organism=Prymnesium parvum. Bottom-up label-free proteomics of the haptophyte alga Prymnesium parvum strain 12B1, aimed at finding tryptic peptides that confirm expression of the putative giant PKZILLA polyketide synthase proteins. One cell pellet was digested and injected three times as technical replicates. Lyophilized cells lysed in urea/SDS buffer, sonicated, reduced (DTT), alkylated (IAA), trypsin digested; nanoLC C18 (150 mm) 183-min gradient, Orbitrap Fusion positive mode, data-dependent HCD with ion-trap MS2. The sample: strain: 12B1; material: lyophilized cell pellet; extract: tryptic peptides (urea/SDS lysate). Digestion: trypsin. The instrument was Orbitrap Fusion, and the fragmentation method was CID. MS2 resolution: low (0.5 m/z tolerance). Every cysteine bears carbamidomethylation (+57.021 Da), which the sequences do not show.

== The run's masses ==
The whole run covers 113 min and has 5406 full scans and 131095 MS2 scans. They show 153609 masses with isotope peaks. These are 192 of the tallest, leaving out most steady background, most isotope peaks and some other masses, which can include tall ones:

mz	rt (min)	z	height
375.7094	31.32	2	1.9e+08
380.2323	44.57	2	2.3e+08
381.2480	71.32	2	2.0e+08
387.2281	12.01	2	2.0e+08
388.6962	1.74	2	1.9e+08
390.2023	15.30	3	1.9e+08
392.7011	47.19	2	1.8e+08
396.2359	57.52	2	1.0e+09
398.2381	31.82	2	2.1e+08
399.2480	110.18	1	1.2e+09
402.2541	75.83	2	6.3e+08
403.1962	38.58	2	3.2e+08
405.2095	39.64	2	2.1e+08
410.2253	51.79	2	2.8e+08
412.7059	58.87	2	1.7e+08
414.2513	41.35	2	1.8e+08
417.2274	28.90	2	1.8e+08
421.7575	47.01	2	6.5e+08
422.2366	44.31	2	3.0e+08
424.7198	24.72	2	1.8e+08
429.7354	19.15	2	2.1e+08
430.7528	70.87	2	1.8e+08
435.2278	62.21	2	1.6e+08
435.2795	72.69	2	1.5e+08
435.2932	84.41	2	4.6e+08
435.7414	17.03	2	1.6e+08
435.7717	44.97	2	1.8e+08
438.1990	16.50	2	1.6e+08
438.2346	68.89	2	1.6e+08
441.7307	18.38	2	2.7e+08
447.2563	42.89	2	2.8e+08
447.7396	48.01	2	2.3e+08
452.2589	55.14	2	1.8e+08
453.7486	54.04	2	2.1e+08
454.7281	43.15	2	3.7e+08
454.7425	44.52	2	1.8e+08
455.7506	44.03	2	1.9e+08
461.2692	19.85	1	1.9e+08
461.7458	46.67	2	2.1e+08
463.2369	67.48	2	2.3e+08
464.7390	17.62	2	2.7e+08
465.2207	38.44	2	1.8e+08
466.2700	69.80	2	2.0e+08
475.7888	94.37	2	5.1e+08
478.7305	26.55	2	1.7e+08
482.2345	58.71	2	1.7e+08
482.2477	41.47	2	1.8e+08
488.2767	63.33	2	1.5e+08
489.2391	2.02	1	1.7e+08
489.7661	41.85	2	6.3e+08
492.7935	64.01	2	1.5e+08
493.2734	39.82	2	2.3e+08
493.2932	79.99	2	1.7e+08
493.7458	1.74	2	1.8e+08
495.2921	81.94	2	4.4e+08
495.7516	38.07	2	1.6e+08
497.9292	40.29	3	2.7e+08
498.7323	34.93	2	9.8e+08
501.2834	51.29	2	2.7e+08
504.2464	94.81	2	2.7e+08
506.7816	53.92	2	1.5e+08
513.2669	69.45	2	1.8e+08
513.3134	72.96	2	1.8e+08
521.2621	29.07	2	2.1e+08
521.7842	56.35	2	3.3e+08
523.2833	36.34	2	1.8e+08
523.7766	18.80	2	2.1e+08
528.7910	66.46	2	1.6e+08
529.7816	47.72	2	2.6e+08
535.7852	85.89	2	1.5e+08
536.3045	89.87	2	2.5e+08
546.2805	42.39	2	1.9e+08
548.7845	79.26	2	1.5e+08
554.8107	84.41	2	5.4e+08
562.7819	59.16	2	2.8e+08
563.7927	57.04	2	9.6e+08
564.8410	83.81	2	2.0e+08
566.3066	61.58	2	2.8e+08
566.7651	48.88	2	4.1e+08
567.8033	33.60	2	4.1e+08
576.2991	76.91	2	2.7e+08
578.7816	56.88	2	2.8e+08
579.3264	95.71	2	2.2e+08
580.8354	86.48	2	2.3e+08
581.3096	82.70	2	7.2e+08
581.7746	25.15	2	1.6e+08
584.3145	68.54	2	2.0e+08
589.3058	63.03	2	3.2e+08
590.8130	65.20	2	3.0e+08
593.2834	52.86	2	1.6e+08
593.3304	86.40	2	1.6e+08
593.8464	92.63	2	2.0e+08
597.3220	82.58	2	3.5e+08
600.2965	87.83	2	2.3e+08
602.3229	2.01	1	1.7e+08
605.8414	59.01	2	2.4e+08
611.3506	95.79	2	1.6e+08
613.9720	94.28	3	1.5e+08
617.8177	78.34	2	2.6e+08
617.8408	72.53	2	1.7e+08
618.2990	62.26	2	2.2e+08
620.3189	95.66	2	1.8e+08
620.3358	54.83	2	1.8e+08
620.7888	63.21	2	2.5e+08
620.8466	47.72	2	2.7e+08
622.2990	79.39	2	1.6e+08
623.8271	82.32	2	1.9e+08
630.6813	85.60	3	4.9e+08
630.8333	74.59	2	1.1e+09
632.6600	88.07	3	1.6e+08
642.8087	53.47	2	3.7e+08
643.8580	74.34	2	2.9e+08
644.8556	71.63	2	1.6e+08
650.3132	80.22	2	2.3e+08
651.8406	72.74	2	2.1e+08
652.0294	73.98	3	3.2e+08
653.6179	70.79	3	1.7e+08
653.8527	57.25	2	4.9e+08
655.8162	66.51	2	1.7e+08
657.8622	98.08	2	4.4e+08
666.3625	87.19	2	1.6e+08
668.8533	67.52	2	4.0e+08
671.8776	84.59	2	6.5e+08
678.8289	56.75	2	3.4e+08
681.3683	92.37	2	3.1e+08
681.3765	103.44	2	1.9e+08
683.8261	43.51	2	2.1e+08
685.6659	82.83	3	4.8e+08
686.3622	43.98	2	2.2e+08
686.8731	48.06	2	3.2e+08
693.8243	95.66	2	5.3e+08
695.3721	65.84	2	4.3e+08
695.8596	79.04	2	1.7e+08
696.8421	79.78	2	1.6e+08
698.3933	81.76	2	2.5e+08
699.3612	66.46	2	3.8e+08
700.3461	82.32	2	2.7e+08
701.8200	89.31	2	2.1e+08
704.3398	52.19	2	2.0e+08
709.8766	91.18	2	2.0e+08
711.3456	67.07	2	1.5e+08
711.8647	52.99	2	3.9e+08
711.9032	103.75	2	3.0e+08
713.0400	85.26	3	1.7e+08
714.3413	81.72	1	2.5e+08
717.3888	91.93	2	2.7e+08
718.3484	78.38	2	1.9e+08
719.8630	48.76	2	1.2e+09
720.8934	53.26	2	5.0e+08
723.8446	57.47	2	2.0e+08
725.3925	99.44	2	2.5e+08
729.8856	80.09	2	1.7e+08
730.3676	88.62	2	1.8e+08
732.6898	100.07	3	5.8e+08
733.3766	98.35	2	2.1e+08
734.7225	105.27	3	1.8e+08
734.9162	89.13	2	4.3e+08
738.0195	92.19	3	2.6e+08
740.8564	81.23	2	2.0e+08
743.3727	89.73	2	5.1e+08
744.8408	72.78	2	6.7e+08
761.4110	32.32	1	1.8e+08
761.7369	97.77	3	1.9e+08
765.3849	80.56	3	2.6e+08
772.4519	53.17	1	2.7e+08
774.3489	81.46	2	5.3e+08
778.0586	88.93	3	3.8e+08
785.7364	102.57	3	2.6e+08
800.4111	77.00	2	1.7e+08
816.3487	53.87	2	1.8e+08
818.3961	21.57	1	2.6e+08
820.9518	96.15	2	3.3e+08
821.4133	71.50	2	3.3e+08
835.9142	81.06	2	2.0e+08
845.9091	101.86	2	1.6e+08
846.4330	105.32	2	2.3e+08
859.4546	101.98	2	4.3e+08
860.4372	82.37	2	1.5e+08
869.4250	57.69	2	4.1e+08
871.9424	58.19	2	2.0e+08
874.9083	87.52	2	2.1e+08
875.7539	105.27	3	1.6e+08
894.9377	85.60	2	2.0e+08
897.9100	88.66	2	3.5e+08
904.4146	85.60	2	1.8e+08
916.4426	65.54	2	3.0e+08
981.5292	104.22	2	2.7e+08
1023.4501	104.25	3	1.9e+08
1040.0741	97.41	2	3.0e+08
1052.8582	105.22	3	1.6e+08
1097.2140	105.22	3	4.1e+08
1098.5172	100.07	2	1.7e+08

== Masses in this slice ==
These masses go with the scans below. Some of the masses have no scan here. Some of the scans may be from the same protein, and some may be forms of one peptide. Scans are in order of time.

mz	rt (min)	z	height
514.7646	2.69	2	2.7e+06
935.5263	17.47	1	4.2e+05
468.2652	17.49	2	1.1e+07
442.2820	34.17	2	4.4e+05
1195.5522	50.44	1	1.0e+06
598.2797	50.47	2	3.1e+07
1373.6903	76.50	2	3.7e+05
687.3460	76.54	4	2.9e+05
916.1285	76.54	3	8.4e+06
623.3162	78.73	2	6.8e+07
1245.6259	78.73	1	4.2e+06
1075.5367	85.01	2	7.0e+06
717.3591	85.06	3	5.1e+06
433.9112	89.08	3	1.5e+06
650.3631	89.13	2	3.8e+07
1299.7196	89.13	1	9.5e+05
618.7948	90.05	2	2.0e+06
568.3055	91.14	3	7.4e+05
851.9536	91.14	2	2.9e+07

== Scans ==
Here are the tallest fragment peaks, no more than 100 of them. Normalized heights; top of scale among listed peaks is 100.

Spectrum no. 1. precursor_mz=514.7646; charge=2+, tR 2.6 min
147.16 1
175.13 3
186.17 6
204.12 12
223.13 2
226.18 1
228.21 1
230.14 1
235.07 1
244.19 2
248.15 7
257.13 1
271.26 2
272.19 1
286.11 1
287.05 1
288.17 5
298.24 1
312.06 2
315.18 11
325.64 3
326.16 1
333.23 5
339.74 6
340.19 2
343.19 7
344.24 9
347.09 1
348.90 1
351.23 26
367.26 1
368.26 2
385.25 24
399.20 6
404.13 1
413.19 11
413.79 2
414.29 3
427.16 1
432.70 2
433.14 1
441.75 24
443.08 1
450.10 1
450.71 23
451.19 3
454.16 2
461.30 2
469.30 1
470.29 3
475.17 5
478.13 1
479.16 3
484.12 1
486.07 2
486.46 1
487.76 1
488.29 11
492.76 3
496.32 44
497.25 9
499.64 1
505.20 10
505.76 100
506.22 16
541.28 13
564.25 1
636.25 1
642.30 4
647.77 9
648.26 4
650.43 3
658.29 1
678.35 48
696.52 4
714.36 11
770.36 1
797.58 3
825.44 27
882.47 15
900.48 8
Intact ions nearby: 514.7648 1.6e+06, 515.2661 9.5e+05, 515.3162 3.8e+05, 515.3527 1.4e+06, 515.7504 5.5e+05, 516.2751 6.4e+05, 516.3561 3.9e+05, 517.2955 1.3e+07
Best hit: GTRPEHFGK
Estimated confidence: 99%
Next best: -
Protein: 40S ribosomal protein S19 (AB1Y20_003550, A0AB34J5K7)
Peak assignments: [(505.76, "parent-H2O(2+)"), (678.35, "b6"), (825.44, "b7"), (351.23, "y3"), (441.75, "b8(2+)"), (882.47, "b8"), (541.28, "b5"), (204.12, "y2"), (488.29, "y4"), (315.18, "b3"), (413.19, "b7(2+)"), (714.36, "y6"), (339.74, "b6(2+)"), (186.17, "y2-H2O"), (333.23, "y3-H2O"), (470.29, "y4-H2O"), (650.43, "a6")]

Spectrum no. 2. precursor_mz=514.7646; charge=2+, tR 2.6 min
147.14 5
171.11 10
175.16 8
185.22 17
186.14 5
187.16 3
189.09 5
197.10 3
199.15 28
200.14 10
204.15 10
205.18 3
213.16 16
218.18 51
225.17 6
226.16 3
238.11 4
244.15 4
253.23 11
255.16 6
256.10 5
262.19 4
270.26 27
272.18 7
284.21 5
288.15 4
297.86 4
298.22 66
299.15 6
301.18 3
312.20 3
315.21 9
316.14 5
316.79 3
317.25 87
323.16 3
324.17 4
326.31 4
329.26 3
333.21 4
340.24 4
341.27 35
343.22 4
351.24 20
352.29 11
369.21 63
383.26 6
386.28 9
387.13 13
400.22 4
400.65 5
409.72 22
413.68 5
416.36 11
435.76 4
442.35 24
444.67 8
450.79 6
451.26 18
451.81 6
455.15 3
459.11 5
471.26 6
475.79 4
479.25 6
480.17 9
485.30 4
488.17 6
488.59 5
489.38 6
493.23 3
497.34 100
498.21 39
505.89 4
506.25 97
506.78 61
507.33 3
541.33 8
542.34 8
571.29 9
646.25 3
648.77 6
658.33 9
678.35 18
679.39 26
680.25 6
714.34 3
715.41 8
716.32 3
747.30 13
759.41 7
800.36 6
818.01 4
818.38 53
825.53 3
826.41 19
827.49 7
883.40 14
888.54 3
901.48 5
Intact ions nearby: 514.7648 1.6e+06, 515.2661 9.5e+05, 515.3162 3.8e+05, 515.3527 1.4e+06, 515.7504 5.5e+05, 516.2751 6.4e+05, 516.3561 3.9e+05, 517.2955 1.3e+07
Same precursor as scan 1 and at about the same time. Recurring here: scan 1's b3, b5, b6, b7, y2, y3, y4 and y6.
Best hit: GTRPEHFGK
Estimated confidence: 95%
Next best: -
Protein: 40S ribosomal protein S19 (AB1Y20_003550, A0AB34J5K7)
Peak assignments: [(506.25, "parent-H2O(2+)"), (298.22, "b3-NH3"), (351.24, "y3"), (678.35, "b6"), (204.15, "y2"), (315.21, "b3"), (541.33, "b5"), (471.26, "y4-NH3"), (488.17, "y4"), (147.14, "y1"), (333.21, "y3-H2O"), (714.34, "y6"), (825.53, "b7")]

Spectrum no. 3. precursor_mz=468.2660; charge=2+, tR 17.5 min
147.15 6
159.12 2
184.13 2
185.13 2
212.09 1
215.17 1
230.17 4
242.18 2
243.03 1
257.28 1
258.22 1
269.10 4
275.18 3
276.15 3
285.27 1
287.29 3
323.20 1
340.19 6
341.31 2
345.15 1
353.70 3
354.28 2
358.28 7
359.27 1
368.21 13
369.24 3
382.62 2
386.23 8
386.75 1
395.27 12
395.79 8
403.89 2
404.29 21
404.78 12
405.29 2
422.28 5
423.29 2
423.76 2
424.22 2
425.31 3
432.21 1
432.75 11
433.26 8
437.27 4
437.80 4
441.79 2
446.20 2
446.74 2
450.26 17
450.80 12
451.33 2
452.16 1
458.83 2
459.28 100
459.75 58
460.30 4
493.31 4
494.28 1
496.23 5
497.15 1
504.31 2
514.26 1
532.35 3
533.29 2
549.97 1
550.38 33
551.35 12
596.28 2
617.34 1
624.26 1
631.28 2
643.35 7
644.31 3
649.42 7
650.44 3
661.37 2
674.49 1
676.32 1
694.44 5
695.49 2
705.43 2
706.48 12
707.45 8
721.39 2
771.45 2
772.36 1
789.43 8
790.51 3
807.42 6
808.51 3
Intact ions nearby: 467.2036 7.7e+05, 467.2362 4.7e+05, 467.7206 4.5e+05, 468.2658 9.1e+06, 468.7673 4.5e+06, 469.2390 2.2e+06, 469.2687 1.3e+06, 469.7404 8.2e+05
Best hit: AGTGVGAFKK
Estimated confidence: 99%
Next best: -
Protein: 40S ribosomal protein S19 (AB1Y20_003550, A0AB34J5K7)
Peak assignments: [(459.28, "parent-H2O(2+)"), (550.38, "y5"), (404.29, "y3-H2O or y8(2+)"), (368.21, "b5-H2O"), (706.48, "y7"), (395.27, "b9(2+) or y8-H2O(2+)"), (551.35, "y5 isotope"), (432.75, "y9(2+)"), (386.23, "b5"), (789.43, "b9"), (643.35, "b8-H2O"), (649.42, "y6"), (147.15, "y1"), (807.42, "y8"), (422.28, "y3"), (496.23, "b7-H2O"), (230.17, "b3"), (493.31, "y4"), (269.10, "b4-H2O"), (369.24, "b5-H2O isotope"), (644.31, "b8-H2O isotope"), (808.51, "y8 isotope"), (353.70, "y7(2+)"), (650.44, "y6 isotope"), (532.35, "y5-H2O"), (275.18, "y2"), (425.31, "b6-H2O"), (287.29, "b4"), (661.37, "b8"), (771.45, "b9-H2O"), (423.29, "y3 isotope"), (497.15, "b7-H2O isotope"), (772.36, "b9-H2O isotope"), (494.28, "y4 isotope")]

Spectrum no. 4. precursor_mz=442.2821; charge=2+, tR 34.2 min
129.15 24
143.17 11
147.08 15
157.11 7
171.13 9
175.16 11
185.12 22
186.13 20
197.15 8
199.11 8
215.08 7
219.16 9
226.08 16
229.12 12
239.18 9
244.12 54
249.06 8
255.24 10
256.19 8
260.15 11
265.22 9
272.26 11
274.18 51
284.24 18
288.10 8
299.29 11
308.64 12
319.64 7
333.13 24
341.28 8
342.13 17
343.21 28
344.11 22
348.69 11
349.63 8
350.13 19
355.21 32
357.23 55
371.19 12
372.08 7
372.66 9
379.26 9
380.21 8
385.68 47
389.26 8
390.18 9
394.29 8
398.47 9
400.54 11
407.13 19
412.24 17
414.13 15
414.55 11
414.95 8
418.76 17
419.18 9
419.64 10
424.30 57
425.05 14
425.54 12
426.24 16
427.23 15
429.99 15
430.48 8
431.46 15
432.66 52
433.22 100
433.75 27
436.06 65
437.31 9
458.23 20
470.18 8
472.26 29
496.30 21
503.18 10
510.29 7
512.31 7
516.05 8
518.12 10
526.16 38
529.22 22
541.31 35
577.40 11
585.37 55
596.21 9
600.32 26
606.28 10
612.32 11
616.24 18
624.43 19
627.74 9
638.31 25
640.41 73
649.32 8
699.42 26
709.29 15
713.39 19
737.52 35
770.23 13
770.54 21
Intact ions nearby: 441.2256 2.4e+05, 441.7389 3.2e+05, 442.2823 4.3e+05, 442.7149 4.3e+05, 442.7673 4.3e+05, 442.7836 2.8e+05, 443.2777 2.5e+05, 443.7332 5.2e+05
Best hit: IGKIEVPK
Estimated confidence: 99%
Next best: -
Protein: 40S ribosomal protein S19 (AB1Y20_003550, A0AB34J5K7)
Peak assignments: [(433.22, "parent-H2O(2+)"), (640.41, "b6"), (357.23, "y6(2+)"), (585.37, "y5"), (244.12, "y2"), (385.68, "y7(2+)"), (541.31, "b5"), (737.52, "b7"), (472.26, "y4"), (343.21, "y3"), (770.54, "y7"), (713.39, "y6"), (412.24, "b4"), (147.08, "y1"), (299.29, "b3"), (143.17, "a2"), (171.13, "b2"), (394.29, "b4-H2O")]

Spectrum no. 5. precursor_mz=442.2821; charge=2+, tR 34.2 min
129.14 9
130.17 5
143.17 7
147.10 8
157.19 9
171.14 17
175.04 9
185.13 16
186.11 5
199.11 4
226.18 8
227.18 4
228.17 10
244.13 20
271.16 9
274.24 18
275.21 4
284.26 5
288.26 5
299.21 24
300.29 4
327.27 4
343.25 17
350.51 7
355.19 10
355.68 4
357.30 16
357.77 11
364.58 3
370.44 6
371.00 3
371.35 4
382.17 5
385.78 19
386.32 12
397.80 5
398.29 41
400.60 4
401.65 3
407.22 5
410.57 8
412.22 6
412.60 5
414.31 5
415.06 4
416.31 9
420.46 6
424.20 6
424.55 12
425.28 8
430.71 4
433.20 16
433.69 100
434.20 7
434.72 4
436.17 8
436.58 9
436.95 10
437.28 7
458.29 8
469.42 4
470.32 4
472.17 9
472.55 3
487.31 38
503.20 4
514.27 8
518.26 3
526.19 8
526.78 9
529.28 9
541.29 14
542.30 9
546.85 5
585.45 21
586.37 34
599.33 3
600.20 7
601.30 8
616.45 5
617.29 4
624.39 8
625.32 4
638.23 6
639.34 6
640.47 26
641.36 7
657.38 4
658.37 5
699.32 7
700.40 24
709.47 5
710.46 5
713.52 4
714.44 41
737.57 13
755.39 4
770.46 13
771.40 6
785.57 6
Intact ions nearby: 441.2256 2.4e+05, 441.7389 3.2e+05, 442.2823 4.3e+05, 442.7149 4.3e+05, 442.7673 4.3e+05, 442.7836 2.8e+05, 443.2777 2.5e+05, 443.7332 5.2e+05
The same precursor as scan 4 and at about the same time. Recurring here: that scan's y2, y3, y4, y5, y6, y6(2+), y7 and y7(2+).
Best hit: IGKIEVPK
Estimated confidence: 99%
Next best: -
Protein: 40S ribosomal protein S19 (AB1Y20_003550, A0AB34J5K7)
Peak assignments: [(433.69, "parent-H2O(2+)"), (640.47, "b6"), (299.21, "b3"), (585.45, "y5"), (244.13, "y2"), (385.78, "y7(2+)"), (343.25, "y3"), (171.14, "b2"), (357.30, "y6(2+)"), (541.29, "b5"), (770.46, "y7"), (737.57, "b7"), (271.16, "a3"), (472.17, "y4"), (129.14, "y1-H2O"), (147.10, "y1"), (226.18, "y2-H2O"), (641.36, "b6 isotope"), (143.17, "a2"), (771.40, "y7 isotope"), (412.22, "b4"), (713.52, "y6")]

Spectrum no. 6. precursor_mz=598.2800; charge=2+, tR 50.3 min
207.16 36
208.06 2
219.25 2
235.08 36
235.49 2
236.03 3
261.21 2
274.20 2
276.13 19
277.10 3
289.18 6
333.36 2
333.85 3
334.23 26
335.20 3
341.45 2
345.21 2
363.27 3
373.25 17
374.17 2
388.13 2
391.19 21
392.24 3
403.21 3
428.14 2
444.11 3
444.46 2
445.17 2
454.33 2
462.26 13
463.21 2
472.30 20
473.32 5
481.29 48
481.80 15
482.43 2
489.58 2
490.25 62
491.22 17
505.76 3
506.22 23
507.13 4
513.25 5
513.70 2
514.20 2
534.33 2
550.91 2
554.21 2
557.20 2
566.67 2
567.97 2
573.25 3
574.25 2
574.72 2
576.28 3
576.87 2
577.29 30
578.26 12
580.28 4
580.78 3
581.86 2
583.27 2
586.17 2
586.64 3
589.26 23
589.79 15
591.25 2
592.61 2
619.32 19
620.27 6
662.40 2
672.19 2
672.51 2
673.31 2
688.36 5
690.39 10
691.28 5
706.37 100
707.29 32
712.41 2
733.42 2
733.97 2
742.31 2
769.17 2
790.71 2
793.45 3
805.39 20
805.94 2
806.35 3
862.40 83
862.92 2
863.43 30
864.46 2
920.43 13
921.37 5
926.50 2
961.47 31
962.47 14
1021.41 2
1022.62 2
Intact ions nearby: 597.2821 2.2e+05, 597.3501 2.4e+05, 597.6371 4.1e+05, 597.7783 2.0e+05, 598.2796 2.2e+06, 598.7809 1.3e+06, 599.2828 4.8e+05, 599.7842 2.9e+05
Best hit: SFVGVEADDTR
Estimated confidence: 99%
Next best: -
Protein: PSI domain-containing protein (AB1Y20_002843, A0AB34JA34)
Peak assignments: [(706.37, "y6"), (862.40, "y8"), (490.25, "b5"), (481.29, "y9(2+)"), (235.08, "b2"), (207.16, "a2"), (707.29, "y6 isotope"), (961.47, "y9"), (577.29, "y5"), (334.23, "b3"), (589.26, "parent-H2O(2+)"), (506.22, "y4"), (391.19, "y3 or b4"), (805.39, "y7 or b8"), (472.30, "b5-H2O"), (276.13, "y2"), (619.32, "b6"), (373.25, "b4-H2O or y3-H2O"), (491.22, "b5 isotope"), (962.47, "y9 isotope"), (462.26, "a5"), (920.43, "b9"), (578.26, "y5 isotope"), (690.39, "b7"), (289.18, "y5(2+)"), (620.27, "b6 isotope"), (473.32, "b5-H2O isotope"), (921.37, "b9 isotope"), (691.28, "b7 isotope"), (688.36, "y6-H2O"), (507.13, "y4 isotope"), (363.27, "a4")]

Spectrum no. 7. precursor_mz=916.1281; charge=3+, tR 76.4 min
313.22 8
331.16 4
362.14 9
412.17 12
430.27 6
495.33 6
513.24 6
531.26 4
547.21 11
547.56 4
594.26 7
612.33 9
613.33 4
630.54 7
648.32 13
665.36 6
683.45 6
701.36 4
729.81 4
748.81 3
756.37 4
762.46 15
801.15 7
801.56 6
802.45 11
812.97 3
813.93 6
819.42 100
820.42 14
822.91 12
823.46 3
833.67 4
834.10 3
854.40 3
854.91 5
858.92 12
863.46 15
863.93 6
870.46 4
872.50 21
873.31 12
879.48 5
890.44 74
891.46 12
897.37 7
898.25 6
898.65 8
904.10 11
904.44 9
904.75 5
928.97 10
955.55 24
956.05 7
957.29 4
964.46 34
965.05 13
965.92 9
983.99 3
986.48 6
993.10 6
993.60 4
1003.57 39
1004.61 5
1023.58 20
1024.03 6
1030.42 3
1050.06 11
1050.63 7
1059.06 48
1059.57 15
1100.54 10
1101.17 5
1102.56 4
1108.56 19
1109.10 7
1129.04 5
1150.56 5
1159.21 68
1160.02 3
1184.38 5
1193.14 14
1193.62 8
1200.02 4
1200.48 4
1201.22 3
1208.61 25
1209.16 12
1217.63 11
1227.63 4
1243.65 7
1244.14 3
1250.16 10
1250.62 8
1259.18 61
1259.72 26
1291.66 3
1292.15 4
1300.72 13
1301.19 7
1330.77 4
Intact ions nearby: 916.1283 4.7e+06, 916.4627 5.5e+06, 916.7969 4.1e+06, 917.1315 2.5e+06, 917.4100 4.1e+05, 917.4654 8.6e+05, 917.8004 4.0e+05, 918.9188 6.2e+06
Best hit: TQTVTVADVDGNSKLDVIAGNTGQTNK
Estimated confidence: 99%
Next best: -
Protein: PSI domain-containing protein (AB1Y20_002843, A0AB34JA34)
Peak assignments: [(819.42, "y8"), (890.44, "y9"), (1159.21, "y23(2+)"), (1259.18, "y25(2+)"), (1059.06, "y21(2+)"), (1003.57, "y10"), (964.46, "b19(2+)"), (1208.61, "y24(2+)"), (955.55, "b19-H2O(2+)"), (872.50, "b17(2+) or y9-H2O"), (1023.58, "y20(2+)"), (1108.56, "y22(2+)"), (762.46, "y7"), (863.46, "b17-H2O(2+)"), (1193.14, "b24(2+)"), (820.42, "y8 isotope"), (648.32, "y6"), (1300.72, "b26(2+)"), (858.92, "y17(2+)"), (822.91, "b16(2+)"), (891.46, "y9 isotope"), (412.17, "b4-H2O"), (547.21, "y5"), (1217.63, "y12"), (802.45, "y8-NH3"), (1050.06, "b21(2+) or y21-H2O(2+)"), (928.97, "b18(2+)"), (1100.54, "b22(2+)"), (1250.16, "y25-H2O(2+)"), (612.33, "b6-H2O"), (362.14, "y3"), (1243.65, "b25(2+)"), (993.10, "b20(2+)"), (430.27, "b4"), (986.48, "y10-NH3"), (1004.61, "y10 isotope"), (1102.56, "y11"), (1330.77, "y13"), (531.26, "b5"), (331.16, "b3"), (701.36, "b7")]

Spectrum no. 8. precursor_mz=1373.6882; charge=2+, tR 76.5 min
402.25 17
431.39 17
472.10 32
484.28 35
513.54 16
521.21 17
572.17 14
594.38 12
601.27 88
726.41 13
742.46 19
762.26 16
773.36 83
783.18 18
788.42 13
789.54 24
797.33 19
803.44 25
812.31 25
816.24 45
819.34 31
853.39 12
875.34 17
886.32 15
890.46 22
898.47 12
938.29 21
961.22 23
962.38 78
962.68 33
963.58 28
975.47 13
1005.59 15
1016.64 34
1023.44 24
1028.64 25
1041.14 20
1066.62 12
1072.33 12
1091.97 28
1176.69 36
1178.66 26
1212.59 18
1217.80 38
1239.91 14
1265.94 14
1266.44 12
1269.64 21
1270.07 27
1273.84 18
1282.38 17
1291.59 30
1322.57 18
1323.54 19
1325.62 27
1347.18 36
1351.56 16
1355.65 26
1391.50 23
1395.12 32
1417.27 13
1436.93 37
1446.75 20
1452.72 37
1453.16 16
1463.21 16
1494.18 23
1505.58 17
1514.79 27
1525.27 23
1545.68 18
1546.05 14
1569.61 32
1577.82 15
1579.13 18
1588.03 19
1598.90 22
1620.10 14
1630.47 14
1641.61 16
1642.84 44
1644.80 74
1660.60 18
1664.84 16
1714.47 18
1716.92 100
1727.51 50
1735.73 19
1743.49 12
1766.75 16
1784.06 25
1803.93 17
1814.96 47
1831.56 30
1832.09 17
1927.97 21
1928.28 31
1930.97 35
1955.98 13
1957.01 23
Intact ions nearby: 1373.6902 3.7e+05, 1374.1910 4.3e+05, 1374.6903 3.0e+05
The same neutral mass as scan 7, in a different charge state and at about the same time. The peaks in common include that scan's y7, y8, y9 and y12.
Best hit: TQTVTVADVDGNSKLDVIAGNTGQTNK
Estimated confidence: 90%
Next best: -
Protein: PSI domain-containing protein (AB1Y20_002843, A0AB34JA34)
Peak assignments: [(1716.92, "y17"), (773.36, "y15(2+)"), (1644.80, "b16"), (816.24, "b8"), (1217.80, "y12"), (1930.97, "y19"), (819.34, "y8"), (890.46, "y9"), (1927.97, "b19"), (1545.68, "y15"), (1832.09, "y18"), (402.25, "a4"), (762.26, "y7"), (788.42, "a8"), (898.47, "b9-NH3")]

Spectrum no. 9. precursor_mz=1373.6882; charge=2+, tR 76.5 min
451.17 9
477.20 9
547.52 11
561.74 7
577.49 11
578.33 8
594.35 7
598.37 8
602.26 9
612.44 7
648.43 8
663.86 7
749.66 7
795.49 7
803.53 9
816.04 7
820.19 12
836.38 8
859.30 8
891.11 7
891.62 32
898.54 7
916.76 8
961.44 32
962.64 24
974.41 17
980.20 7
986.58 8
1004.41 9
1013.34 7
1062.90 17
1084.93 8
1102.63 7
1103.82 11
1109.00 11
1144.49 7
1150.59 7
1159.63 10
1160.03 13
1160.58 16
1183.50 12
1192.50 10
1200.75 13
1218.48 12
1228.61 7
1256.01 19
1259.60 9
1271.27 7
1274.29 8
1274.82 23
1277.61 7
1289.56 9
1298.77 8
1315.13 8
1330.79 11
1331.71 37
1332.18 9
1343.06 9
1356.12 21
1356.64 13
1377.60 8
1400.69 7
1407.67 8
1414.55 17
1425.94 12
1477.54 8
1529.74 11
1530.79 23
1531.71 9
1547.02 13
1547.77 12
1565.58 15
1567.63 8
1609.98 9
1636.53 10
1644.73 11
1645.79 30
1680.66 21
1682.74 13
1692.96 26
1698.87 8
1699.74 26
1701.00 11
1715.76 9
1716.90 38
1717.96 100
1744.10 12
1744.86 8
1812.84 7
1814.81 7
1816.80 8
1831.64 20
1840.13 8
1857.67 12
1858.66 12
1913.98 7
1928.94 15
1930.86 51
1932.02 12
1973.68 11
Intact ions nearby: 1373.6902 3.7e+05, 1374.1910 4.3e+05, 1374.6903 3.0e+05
The same precursor as scan 8 and at about the same time. Shared peaks include that scan's b16, y17, y18 and y19.
Best hit: TQTVTVADVDGNSKLDVIAGNTGQTNK
Estimated confidence: 90%
Next best: -
Protein: PSI domain-containing protein (AB1Y20_002843, A0AB34JA34)
Peak assignments: [(1930.86, "y19"), (1716.90, "y17"), (1699.74, "y17-NH3"), (1831.64, "y18"), (1932.02, "y19 isotope"), (1183.50, "b12-H2O"), (1644.73, "b16"), (1529.74, "b15"), (1330.79, "y13"), (602.26, "a6"), (648.43, "y6"), (1698.87, "y17-H2O"), (986.58, "y10-NH3"), (1013.34, "b10-NH3"), (1814.81, "y18-NH3"), (898.54, "b9-NH3"), (612.44, "b6-H2O"), (1102.63, "y11"), (1913.98, "y19-NH3")]

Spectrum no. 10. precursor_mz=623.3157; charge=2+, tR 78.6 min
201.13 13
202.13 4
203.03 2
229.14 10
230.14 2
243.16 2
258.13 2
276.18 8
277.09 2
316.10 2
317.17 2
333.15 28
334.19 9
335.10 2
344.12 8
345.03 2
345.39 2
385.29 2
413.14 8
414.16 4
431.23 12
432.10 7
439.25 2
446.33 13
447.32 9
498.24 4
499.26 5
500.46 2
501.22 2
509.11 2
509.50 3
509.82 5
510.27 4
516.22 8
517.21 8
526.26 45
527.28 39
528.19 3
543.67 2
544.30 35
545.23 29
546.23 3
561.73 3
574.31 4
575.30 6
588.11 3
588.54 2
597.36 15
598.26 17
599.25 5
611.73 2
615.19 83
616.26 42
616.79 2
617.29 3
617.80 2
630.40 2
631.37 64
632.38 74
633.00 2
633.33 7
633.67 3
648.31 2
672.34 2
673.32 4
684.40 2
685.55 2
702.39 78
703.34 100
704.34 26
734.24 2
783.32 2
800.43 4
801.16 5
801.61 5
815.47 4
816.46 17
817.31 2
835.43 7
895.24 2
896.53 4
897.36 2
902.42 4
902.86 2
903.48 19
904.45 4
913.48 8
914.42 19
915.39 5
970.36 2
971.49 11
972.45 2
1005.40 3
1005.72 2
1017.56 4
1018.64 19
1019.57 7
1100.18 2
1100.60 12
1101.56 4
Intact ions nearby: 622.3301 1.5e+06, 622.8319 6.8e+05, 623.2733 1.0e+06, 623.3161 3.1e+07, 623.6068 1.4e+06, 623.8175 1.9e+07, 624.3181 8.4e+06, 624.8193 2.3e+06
Best hit: DLDSIAGQIGEK
Estimated confidence: 99%
Next best: -
Protein: 40S ribosomal protein S19 (AB1Y20_003550, A0AB34J5K7)
Peak assignments: [(702.39, "y7"), (631.37, "y6"), (526.26, "b5-H2O"), (544.30, "b5"), (333.15, "y3"), (597.36, "b6-H2O"), (446.33, "y4"), (201.13, "a2"), (431.23, "b4"), (229.14, "b2"), (913.48, "b9"), (344.12, "b3"), (516.22, "a5"), (413.14, "b4-H2O"), (276.18, "y2"), (800.43, "b8"), (815.47, "y8"), (902.42, "y9"), (574.31, "y5"), (1017.56, "y10"), (896.53, "b9-NH3"), (783.32, "b8-NH3"), (897.36, "b9-NH3 isotope"), (672.34, "b7")]

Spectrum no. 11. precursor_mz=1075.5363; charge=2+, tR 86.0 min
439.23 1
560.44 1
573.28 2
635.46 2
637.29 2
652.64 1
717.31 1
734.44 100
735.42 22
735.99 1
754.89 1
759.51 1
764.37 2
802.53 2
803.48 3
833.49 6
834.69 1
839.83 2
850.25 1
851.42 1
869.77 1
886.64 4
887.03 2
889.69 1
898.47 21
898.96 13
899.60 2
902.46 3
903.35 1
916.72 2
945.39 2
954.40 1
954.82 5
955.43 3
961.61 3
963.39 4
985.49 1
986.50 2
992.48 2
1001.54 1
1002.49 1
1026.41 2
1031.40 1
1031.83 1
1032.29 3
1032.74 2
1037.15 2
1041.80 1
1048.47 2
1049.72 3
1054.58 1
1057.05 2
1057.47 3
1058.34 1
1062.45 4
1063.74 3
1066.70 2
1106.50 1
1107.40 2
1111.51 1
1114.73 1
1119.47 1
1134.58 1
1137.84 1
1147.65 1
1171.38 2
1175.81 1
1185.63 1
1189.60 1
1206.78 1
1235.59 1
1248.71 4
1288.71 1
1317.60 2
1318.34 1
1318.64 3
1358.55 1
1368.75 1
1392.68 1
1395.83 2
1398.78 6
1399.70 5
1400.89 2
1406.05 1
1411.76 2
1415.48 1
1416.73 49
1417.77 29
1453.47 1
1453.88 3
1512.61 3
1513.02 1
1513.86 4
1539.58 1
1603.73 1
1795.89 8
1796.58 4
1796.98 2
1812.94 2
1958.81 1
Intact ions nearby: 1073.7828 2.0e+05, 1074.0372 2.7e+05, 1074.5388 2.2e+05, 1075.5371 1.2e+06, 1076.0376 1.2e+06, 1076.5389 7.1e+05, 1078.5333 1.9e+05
Best hit: LQIPGETYTDAQVPPTTYR
Estimated confidence: 99%
Next best: -
Protein: PSI domain-containing protein (AB1Y20_002843, A0AB34JA34)
Peak assignments: [(734.44, "y6"), (1416.73, "b13"), (1417.77, "b13 isotope"), (735.42, "y6 isotope"), (898.47, "y16(2+)"), (833.49, "y7"), (1398.78, "b13-H2O"), (1248.71, "y11"), (1513.86, "b14"), (961.61, "y8"), (902.46, "b8"), (1411.76, "y12"), (1812.94, "b17"), (903.35, "b8 isotope")]

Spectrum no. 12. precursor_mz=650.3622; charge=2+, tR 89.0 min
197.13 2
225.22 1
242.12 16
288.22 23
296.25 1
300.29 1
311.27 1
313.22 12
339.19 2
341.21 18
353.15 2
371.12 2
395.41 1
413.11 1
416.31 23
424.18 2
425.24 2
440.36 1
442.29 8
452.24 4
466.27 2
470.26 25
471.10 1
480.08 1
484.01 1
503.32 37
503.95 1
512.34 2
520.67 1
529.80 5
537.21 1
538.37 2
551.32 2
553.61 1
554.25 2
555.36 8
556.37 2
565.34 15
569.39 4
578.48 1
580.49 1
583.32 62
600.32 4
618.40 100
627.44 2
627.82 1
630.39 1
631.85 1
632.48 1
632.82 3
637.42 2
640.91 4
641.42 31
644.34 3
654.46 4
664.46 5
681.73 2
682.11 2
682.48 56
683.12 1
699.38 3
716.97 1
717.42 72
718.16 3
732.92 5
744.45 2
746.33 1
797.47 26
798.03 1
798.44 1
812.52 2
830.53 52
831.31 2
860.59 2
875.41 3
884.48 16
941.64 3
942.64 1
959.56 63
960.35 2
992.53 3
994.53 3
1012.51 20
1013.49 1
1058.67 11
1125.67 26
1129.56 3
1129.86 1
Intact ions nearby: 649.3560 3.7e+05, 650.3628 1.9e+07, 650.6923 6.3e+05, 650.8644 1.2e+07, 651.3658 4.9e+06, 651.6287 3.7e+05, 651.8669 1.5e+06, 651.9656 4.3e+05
Best hit: GLAVELVDSQLR
Estimated confidence: 99%
Next best: -
Protein: PSI domain-containing protein (AB1Y20_002843, A0AB34JA34)
Peak assignments: [(618.40, "y5"), (717.42, "y6"), (959.56, "y8"), (583.32, "b6"), (682.48, "b7"), (830.53, "y7"), (503.32, "y4"), (641.42, "parent-H2O(2+)"), (797.47, "b8"), (1125.67, "b11"), (470.26, "b5"), (416.31, "y3"), (288.22, "y2"), (1012.51, "b10"), (341.21, "b4"), (884.48, "b9"), (242.12, "b3"), (565.34, "b6-H2O or y10(2+)"), (313.22, "a4"), (1058.67, "y9"), (555.36, "a6"), (442.29, "a5"), (664.46, "b7-H2O"), (529.80, "y9(2+)"), (654.46, "a7"), (452.24, "b5-H2O"), (600.32, "y5-H2O"), (994.53, "b10-H2O"), (941.64, "y8-H2O"), (1129.56, "y10"), (699.38, "y6-H2O"), (1013.49, "b10 isotope"), (471.10, "b5 isotope"), (942.64, "y8-H2O isotope")]

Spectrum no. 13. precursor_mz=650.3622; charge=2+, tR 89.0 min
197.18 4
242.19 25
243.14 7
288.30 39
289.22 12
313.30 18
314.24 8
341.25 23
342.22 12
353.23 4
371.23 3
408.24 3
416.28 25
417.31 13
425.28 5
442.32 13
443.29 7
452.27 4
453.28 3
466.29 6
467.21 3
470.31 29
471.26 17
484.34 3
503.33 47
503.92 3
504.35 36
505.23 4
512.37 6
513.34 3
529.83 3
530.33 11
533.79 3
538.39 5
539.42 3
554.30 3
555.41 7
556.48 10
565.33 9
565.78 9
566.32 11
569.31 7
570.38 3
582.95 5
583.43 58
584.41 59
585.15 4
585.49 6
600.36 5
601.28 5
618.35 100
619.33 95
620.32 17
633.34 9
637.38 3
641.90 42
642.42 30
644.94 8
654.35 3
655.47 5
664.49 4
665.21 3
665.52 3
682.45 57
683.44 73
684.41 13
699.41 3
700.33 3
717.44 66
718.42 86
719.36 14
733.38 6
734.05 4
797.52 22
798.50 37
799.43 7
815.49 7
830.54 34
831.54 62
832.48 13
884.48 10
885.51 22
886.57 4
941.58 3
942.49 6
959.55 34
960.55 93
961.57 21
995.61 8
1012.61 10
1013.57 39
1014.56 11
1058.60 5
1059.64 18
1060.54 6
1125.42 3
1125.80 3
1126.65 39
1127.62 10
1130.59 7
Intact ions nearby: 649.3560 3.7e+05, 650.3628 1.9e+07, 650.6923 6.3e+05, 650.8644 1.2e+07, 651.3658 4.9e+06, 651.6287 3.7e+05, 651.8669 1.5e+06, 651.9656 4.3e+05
The same precursor as scan 12 and at about the same time. Shared peaks include scan 12's y3, y4, y5, y6, y7, y8, y9 and y9(2+).
Best hit: GLAVELVDSQLR
Estimated confidence: 99%
Next best: -
Protein: PSI domain-containing protein (AB1Y20_002843, A0AB34JA34)
Peak assignments: [(618.35, "y5"), (717.44, "y6"), (583.43, "b6"), (682.45, "b7"), (503.33, "y4"), (288.30, "y2"), (830.54, "y7"), (959.55, "y8"), (470.31, "b5"), (242.19, "b3"), (416.28, "y3"), (341.25, "b4"), (797.52, "b8"), (313.30, "a4"), (442.32, "a5"), (1012.61, "b10"), (556.48, "y10-H2O(2+)"), (884.48, "b9"), (565.33, "b6-H2O or y10(2+)"), (995.61, "b10-NH3"), (555.41, "a6"), (942.49, "y8-NH3"), (600.36, "y5-H2O"), (1058.60, "y9"), (664.49, "b7-H2O"), (452.27, "b5-H2O"), (529.83, "y9(2+)"), (699.41, "y6-H2O"), (941.58, "y8-H2O"), (1125.80, "b11")]

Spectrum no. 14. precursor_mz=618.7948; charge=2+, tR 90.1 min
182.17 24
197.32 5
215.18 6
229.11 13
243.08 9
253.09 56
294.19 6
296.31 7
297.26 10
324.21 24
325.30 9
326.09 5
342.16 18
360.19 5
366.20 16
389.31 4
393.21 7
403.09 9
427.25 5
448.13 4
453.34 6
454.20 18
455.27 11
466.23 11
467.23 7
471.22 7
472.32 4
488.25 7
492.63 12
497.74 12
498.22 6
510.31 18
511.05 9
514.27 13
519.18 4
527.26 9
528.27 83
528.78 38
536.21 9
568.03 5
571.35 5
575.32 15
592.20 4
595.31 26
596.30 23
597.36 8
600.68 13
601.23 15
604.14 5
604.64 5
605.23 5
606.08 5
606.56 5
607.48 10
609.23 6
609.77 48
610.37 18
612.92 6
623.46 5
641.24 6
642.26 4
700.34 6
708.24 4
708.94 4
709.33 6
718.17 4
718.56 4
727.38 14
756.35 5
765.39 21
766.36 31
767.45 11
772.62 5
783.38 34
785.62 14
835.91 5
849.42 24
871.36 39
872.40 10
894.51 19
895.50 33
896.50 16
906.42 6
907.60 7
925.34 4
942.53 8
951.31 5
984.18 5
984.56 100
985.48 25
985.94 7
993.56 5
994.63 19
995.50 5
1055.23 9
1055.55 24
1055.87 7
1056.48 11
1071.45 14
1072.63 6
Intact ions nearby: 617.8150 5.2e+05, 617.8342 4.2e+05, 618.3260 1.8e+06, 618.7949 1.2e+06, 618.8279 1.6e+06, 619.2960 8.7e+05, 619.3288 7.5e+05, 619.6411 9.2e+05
Best hit: DVASHDFVIAY
Estimated confidence: 99%
Next best: -
Protein: 40S ribosomal protein S19 (AB1Y20_003550, A0AB34J5K7)
Peak assignments: [(984.56, "b9"), (528.27, "b10(2+)"), (253.09, "y2"), (609.77, "parent-H2O(2+)"), (871.36, "b8"), (985.48, "b9 isotope"), (1055.55, "b10"), (182.17, "y1"), (510.31, "b5"), (366.20, "y3"), (727.38, "y6"), (872.40, "b8 isotope"), (709.33, "y6-H2O"), (215.18, "b2")]

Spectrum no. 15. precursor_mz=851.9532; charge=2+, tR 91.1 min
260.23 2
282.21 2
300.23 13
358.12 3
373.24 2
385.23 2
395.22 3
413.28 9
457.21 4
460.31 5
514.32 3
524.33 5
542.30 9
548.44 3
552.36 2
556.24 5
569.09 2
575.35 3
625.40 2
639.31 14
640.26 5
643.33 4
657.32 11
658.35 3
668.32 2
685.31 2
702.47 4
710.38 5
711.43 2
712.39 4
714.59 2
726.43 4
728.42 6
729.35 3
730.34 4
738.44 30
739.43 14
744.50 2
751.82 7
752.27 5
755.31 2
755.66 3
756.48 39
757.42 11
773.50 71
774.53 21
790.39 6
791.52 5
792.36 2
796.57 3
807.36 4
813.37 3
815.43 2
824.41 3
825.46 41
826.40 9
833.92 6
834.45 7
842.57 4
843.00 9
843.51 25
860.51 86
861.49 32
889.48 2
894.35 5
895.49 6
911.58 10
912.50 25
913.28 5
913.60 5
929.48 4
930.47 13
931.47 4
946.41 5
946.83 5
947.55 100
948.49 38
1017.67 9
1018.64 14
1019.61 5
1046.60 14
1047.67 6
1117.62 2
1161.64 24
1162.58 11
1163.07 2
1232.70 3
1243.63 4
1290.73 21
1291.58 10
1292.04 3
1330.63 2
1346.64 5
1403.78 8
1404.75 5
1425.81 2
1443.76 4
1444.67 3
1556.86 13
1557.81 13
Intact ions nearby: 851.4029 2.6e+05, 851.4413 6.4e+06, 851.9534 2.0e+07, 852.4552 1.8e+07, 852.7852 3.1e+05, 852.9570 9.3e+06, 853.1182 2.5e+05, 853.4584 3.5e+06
Best hit: SIVIEDVSSPTDSLIK
Estimated confidence: 99%
Next best: -
Protein: PSI domain-containing protein (AB1Y20_002843, A0AB34JA34)
Peak assignments: [(947.55, "y9"), (860.51, "y8"), (773.50, "y7"), (825.46, "b8-H2O"), (756.48, "b7"), (948.49, "y9 isotope"), (861.49, "y8 isotope"), (738.44, "b7-H2O"), (912.50, "b9-H2O"), (1161.64, "y11"), (1290.73, "y12"), (774.53, "y7 isotope"), (639.31, "b6-H2O"), (739.43, "b7-H2O isotope"), (1046.60, "y10"), (1557.81, "b15 isotope"), (930.47, "b9"), (1556.86, "b15"), (300.23, "b3"), (757.42, "b7 isotope"), (657.32, "b6"), (1162.58, "y11 isotope"), (1291.58, "y12 isotope"), (413.28, "b4"), (826.40, "b8-H2O isotope"), (542.30, "b5"), (843.00, "parent-H2O(2+)"), (1403.78, "y13"), (728.42, "a7"), (1047.67, "y10 isotope"), (1404.75, "y13 isotope"), (640.26, "b6-H2O isotope"), (524.33, "b5-H2O"), (460.31, "y4"), (1443.76, "b14"), (1243.63, "b12"), (842.57, "y8-H2O"), (929.48, "y9-H2O"), (702.47, "y13(2+)"), (931.47, "b9 isotope"), (514.32, "a5"), (1444.67, "b14 isotope"), (575.35, "y5"), (395.22, "b4-H2O"), (260.23, "y2"), (1330.63, "b13"), (282.21, "b3-H2O"), (385.23, "a4"), (1425.81, "b14-H2O"), (373.24, "y3")]

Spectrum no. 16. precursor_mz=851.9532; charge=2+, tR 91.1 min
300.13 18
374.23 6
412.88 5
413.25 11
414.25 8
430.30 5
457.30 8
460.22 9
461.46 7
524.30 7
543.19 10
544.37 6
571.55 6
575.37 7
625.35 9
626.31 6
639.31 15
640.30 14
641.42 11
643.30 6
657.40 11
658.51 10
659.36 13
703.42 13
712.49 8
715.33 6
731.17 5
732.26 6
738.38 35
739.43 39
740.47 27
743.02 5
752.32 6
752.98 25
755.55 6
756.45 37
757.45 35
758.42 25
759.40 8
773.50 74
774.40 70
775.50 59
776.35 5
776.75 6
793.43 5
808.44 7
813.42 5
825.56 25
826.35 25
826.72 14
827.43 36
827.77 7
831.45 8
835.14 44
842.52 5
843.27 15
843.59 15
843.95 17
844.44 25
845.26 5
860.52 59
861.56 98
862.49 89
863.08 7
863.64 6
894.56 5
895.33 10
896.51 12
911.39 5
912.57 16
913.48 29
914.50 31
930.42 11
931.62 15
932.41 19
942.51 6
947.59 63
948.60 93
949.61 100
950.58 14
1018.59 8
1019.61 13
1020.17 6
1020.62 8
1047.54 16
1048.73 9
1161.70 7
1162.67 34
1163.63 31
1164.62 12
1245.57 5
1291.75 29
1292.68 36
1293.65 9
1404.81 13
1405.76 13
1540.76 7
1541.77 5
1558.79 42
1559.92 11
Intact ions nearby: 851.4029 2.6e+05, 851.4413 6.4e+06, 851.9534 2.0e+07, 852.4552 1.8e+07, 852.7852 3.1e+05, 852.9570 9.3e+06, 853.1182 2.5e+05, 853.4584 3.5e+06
Same precursor as scan 15 and at about the same time. Shared peaks include that scan's b7, b9, y4, y5, y7, y8, y9 and y11.
Best hit: SIVIEDVSSPTDSLIK
Estimated confidence: 99%
Next best: -
Protein: PSI domain-containing protein (AB1Y20_002843, A0AB34JA34)
Peak assignments: [(773.50, "y7"), (947.59, "y9"), (860.52, "y8"), (756.45, "b7"), (738.38, "b7-H2O"), (825.56, "b8-H2O"), (300.13, "b3"), (912.57, "b9-H2O"), (639.31, "b6-H2O"), (659.36, "y6-NH3"), (413.25, "b4"), (657.40, "b6"), (930.42, "b9"), (460.22, "y4"), (524.30, "b5-H2O"), (575.37, "y5"), (808.44, "y15(2+)"), (1161.70, "y11"), (755.55, "y7-H2O"), (842.52, "y8-H2O")]

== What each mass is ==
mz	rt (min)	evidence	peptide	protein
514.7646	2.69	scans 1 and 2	GTRPEHFGK	40S ribosomal protein S19 (A0AB34J5K7)
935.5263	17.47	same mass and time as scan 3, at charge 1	AGTGVGAFKK	40S ribosomal protein S19 (A0AB34J5K7)
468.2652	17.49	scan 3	AGTGVGAFKK	40S ribosomal protein S19 (A0AB34J5K7)
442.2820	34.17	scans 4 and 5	IGKIEVPK	40S ribosomal protein S19 (A0AB34J5K7)
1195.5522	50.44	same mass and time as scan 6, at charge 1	SFVGVEADDTR	PSI domain-containing protein (A0AB34JA34)
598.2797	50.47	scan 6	SFVGVEADDTR	PSI domain-containing protein (A0AB34JA34)
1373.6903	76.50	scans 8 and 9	TQTVTVADVDGNSKLDVIAGNTGQTNK	PSI domain-containing protein (A0AB34JA34)
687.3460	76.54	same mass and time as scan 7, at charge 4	TQTVTVADVDGNSKLDVIAGNTGQTNK	PSI domain-containing protein (A0AB34JA34)
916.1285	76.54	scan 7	TQTVTVADVDGNSKLDVIAGNTGQTNK	PSI domain-containing protein (A0AB34JA34)
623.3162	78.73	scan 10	DLDSIAGQIGEK	40S ribosomal protein S19 (A0AB34J5K7)
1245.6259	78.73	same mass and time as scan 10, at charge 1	DLDSIAGQIGEK	40S ribosomal protein S19 (A0AB34J5K7)
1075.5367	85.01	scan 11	LQIPGETYTDAQVPPTTYR	PSI domain-containing protein (A0AB34JA34)
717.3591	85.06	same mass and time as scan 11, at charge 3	LQIPGETYTDAQVPPTTYR	PSI domain-containing protein (A0AB34JA34)
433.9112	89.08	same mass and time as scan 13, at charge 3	GLAVELVDSQLR	PSI domain-containing protein (A0AB34JA34)
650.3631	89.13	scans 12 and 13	GLAVELVDSQLR	PSI domain-containing protein (A0AB34JA34)
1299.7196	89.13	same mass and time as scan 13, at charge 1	GLAVELVDSQLR	PSI domain-containing protein (A0AB34JA34)
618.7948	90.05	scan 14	DVASHDFVIAY	40S ribosomal protein S19 (A0AB34J5K7)
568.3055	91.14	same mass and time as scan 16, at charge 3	SIVIEDVSSPTDSLIK	PSI domain-containing protein (A0AB34JA34)
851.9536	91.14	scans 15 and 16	SIVIEDVSSPTDSLIK	PSI domain-containing protein (A0AB34JA34)

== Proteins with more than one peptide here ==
- Scans 1, 2, 3, 4, 5, 10 and 14: 5 peptides of 40S ribosomal protein S19 (AB1Y20_003550, A0AB34J5K7). These scans cover residues 12-22, 29-36, 72-81, 90-98 and 135-146 of its 146 residues.
- Scans 6, 7, 8, 9, 11, 12, 13, 15 and 16: 5 peptides of PSI domain-containing protein (AB1Y20_002843, A0AB34JA34). These scans cover residues 60-78, 457-483, 624-635 and 662-688 of its 2154 residues.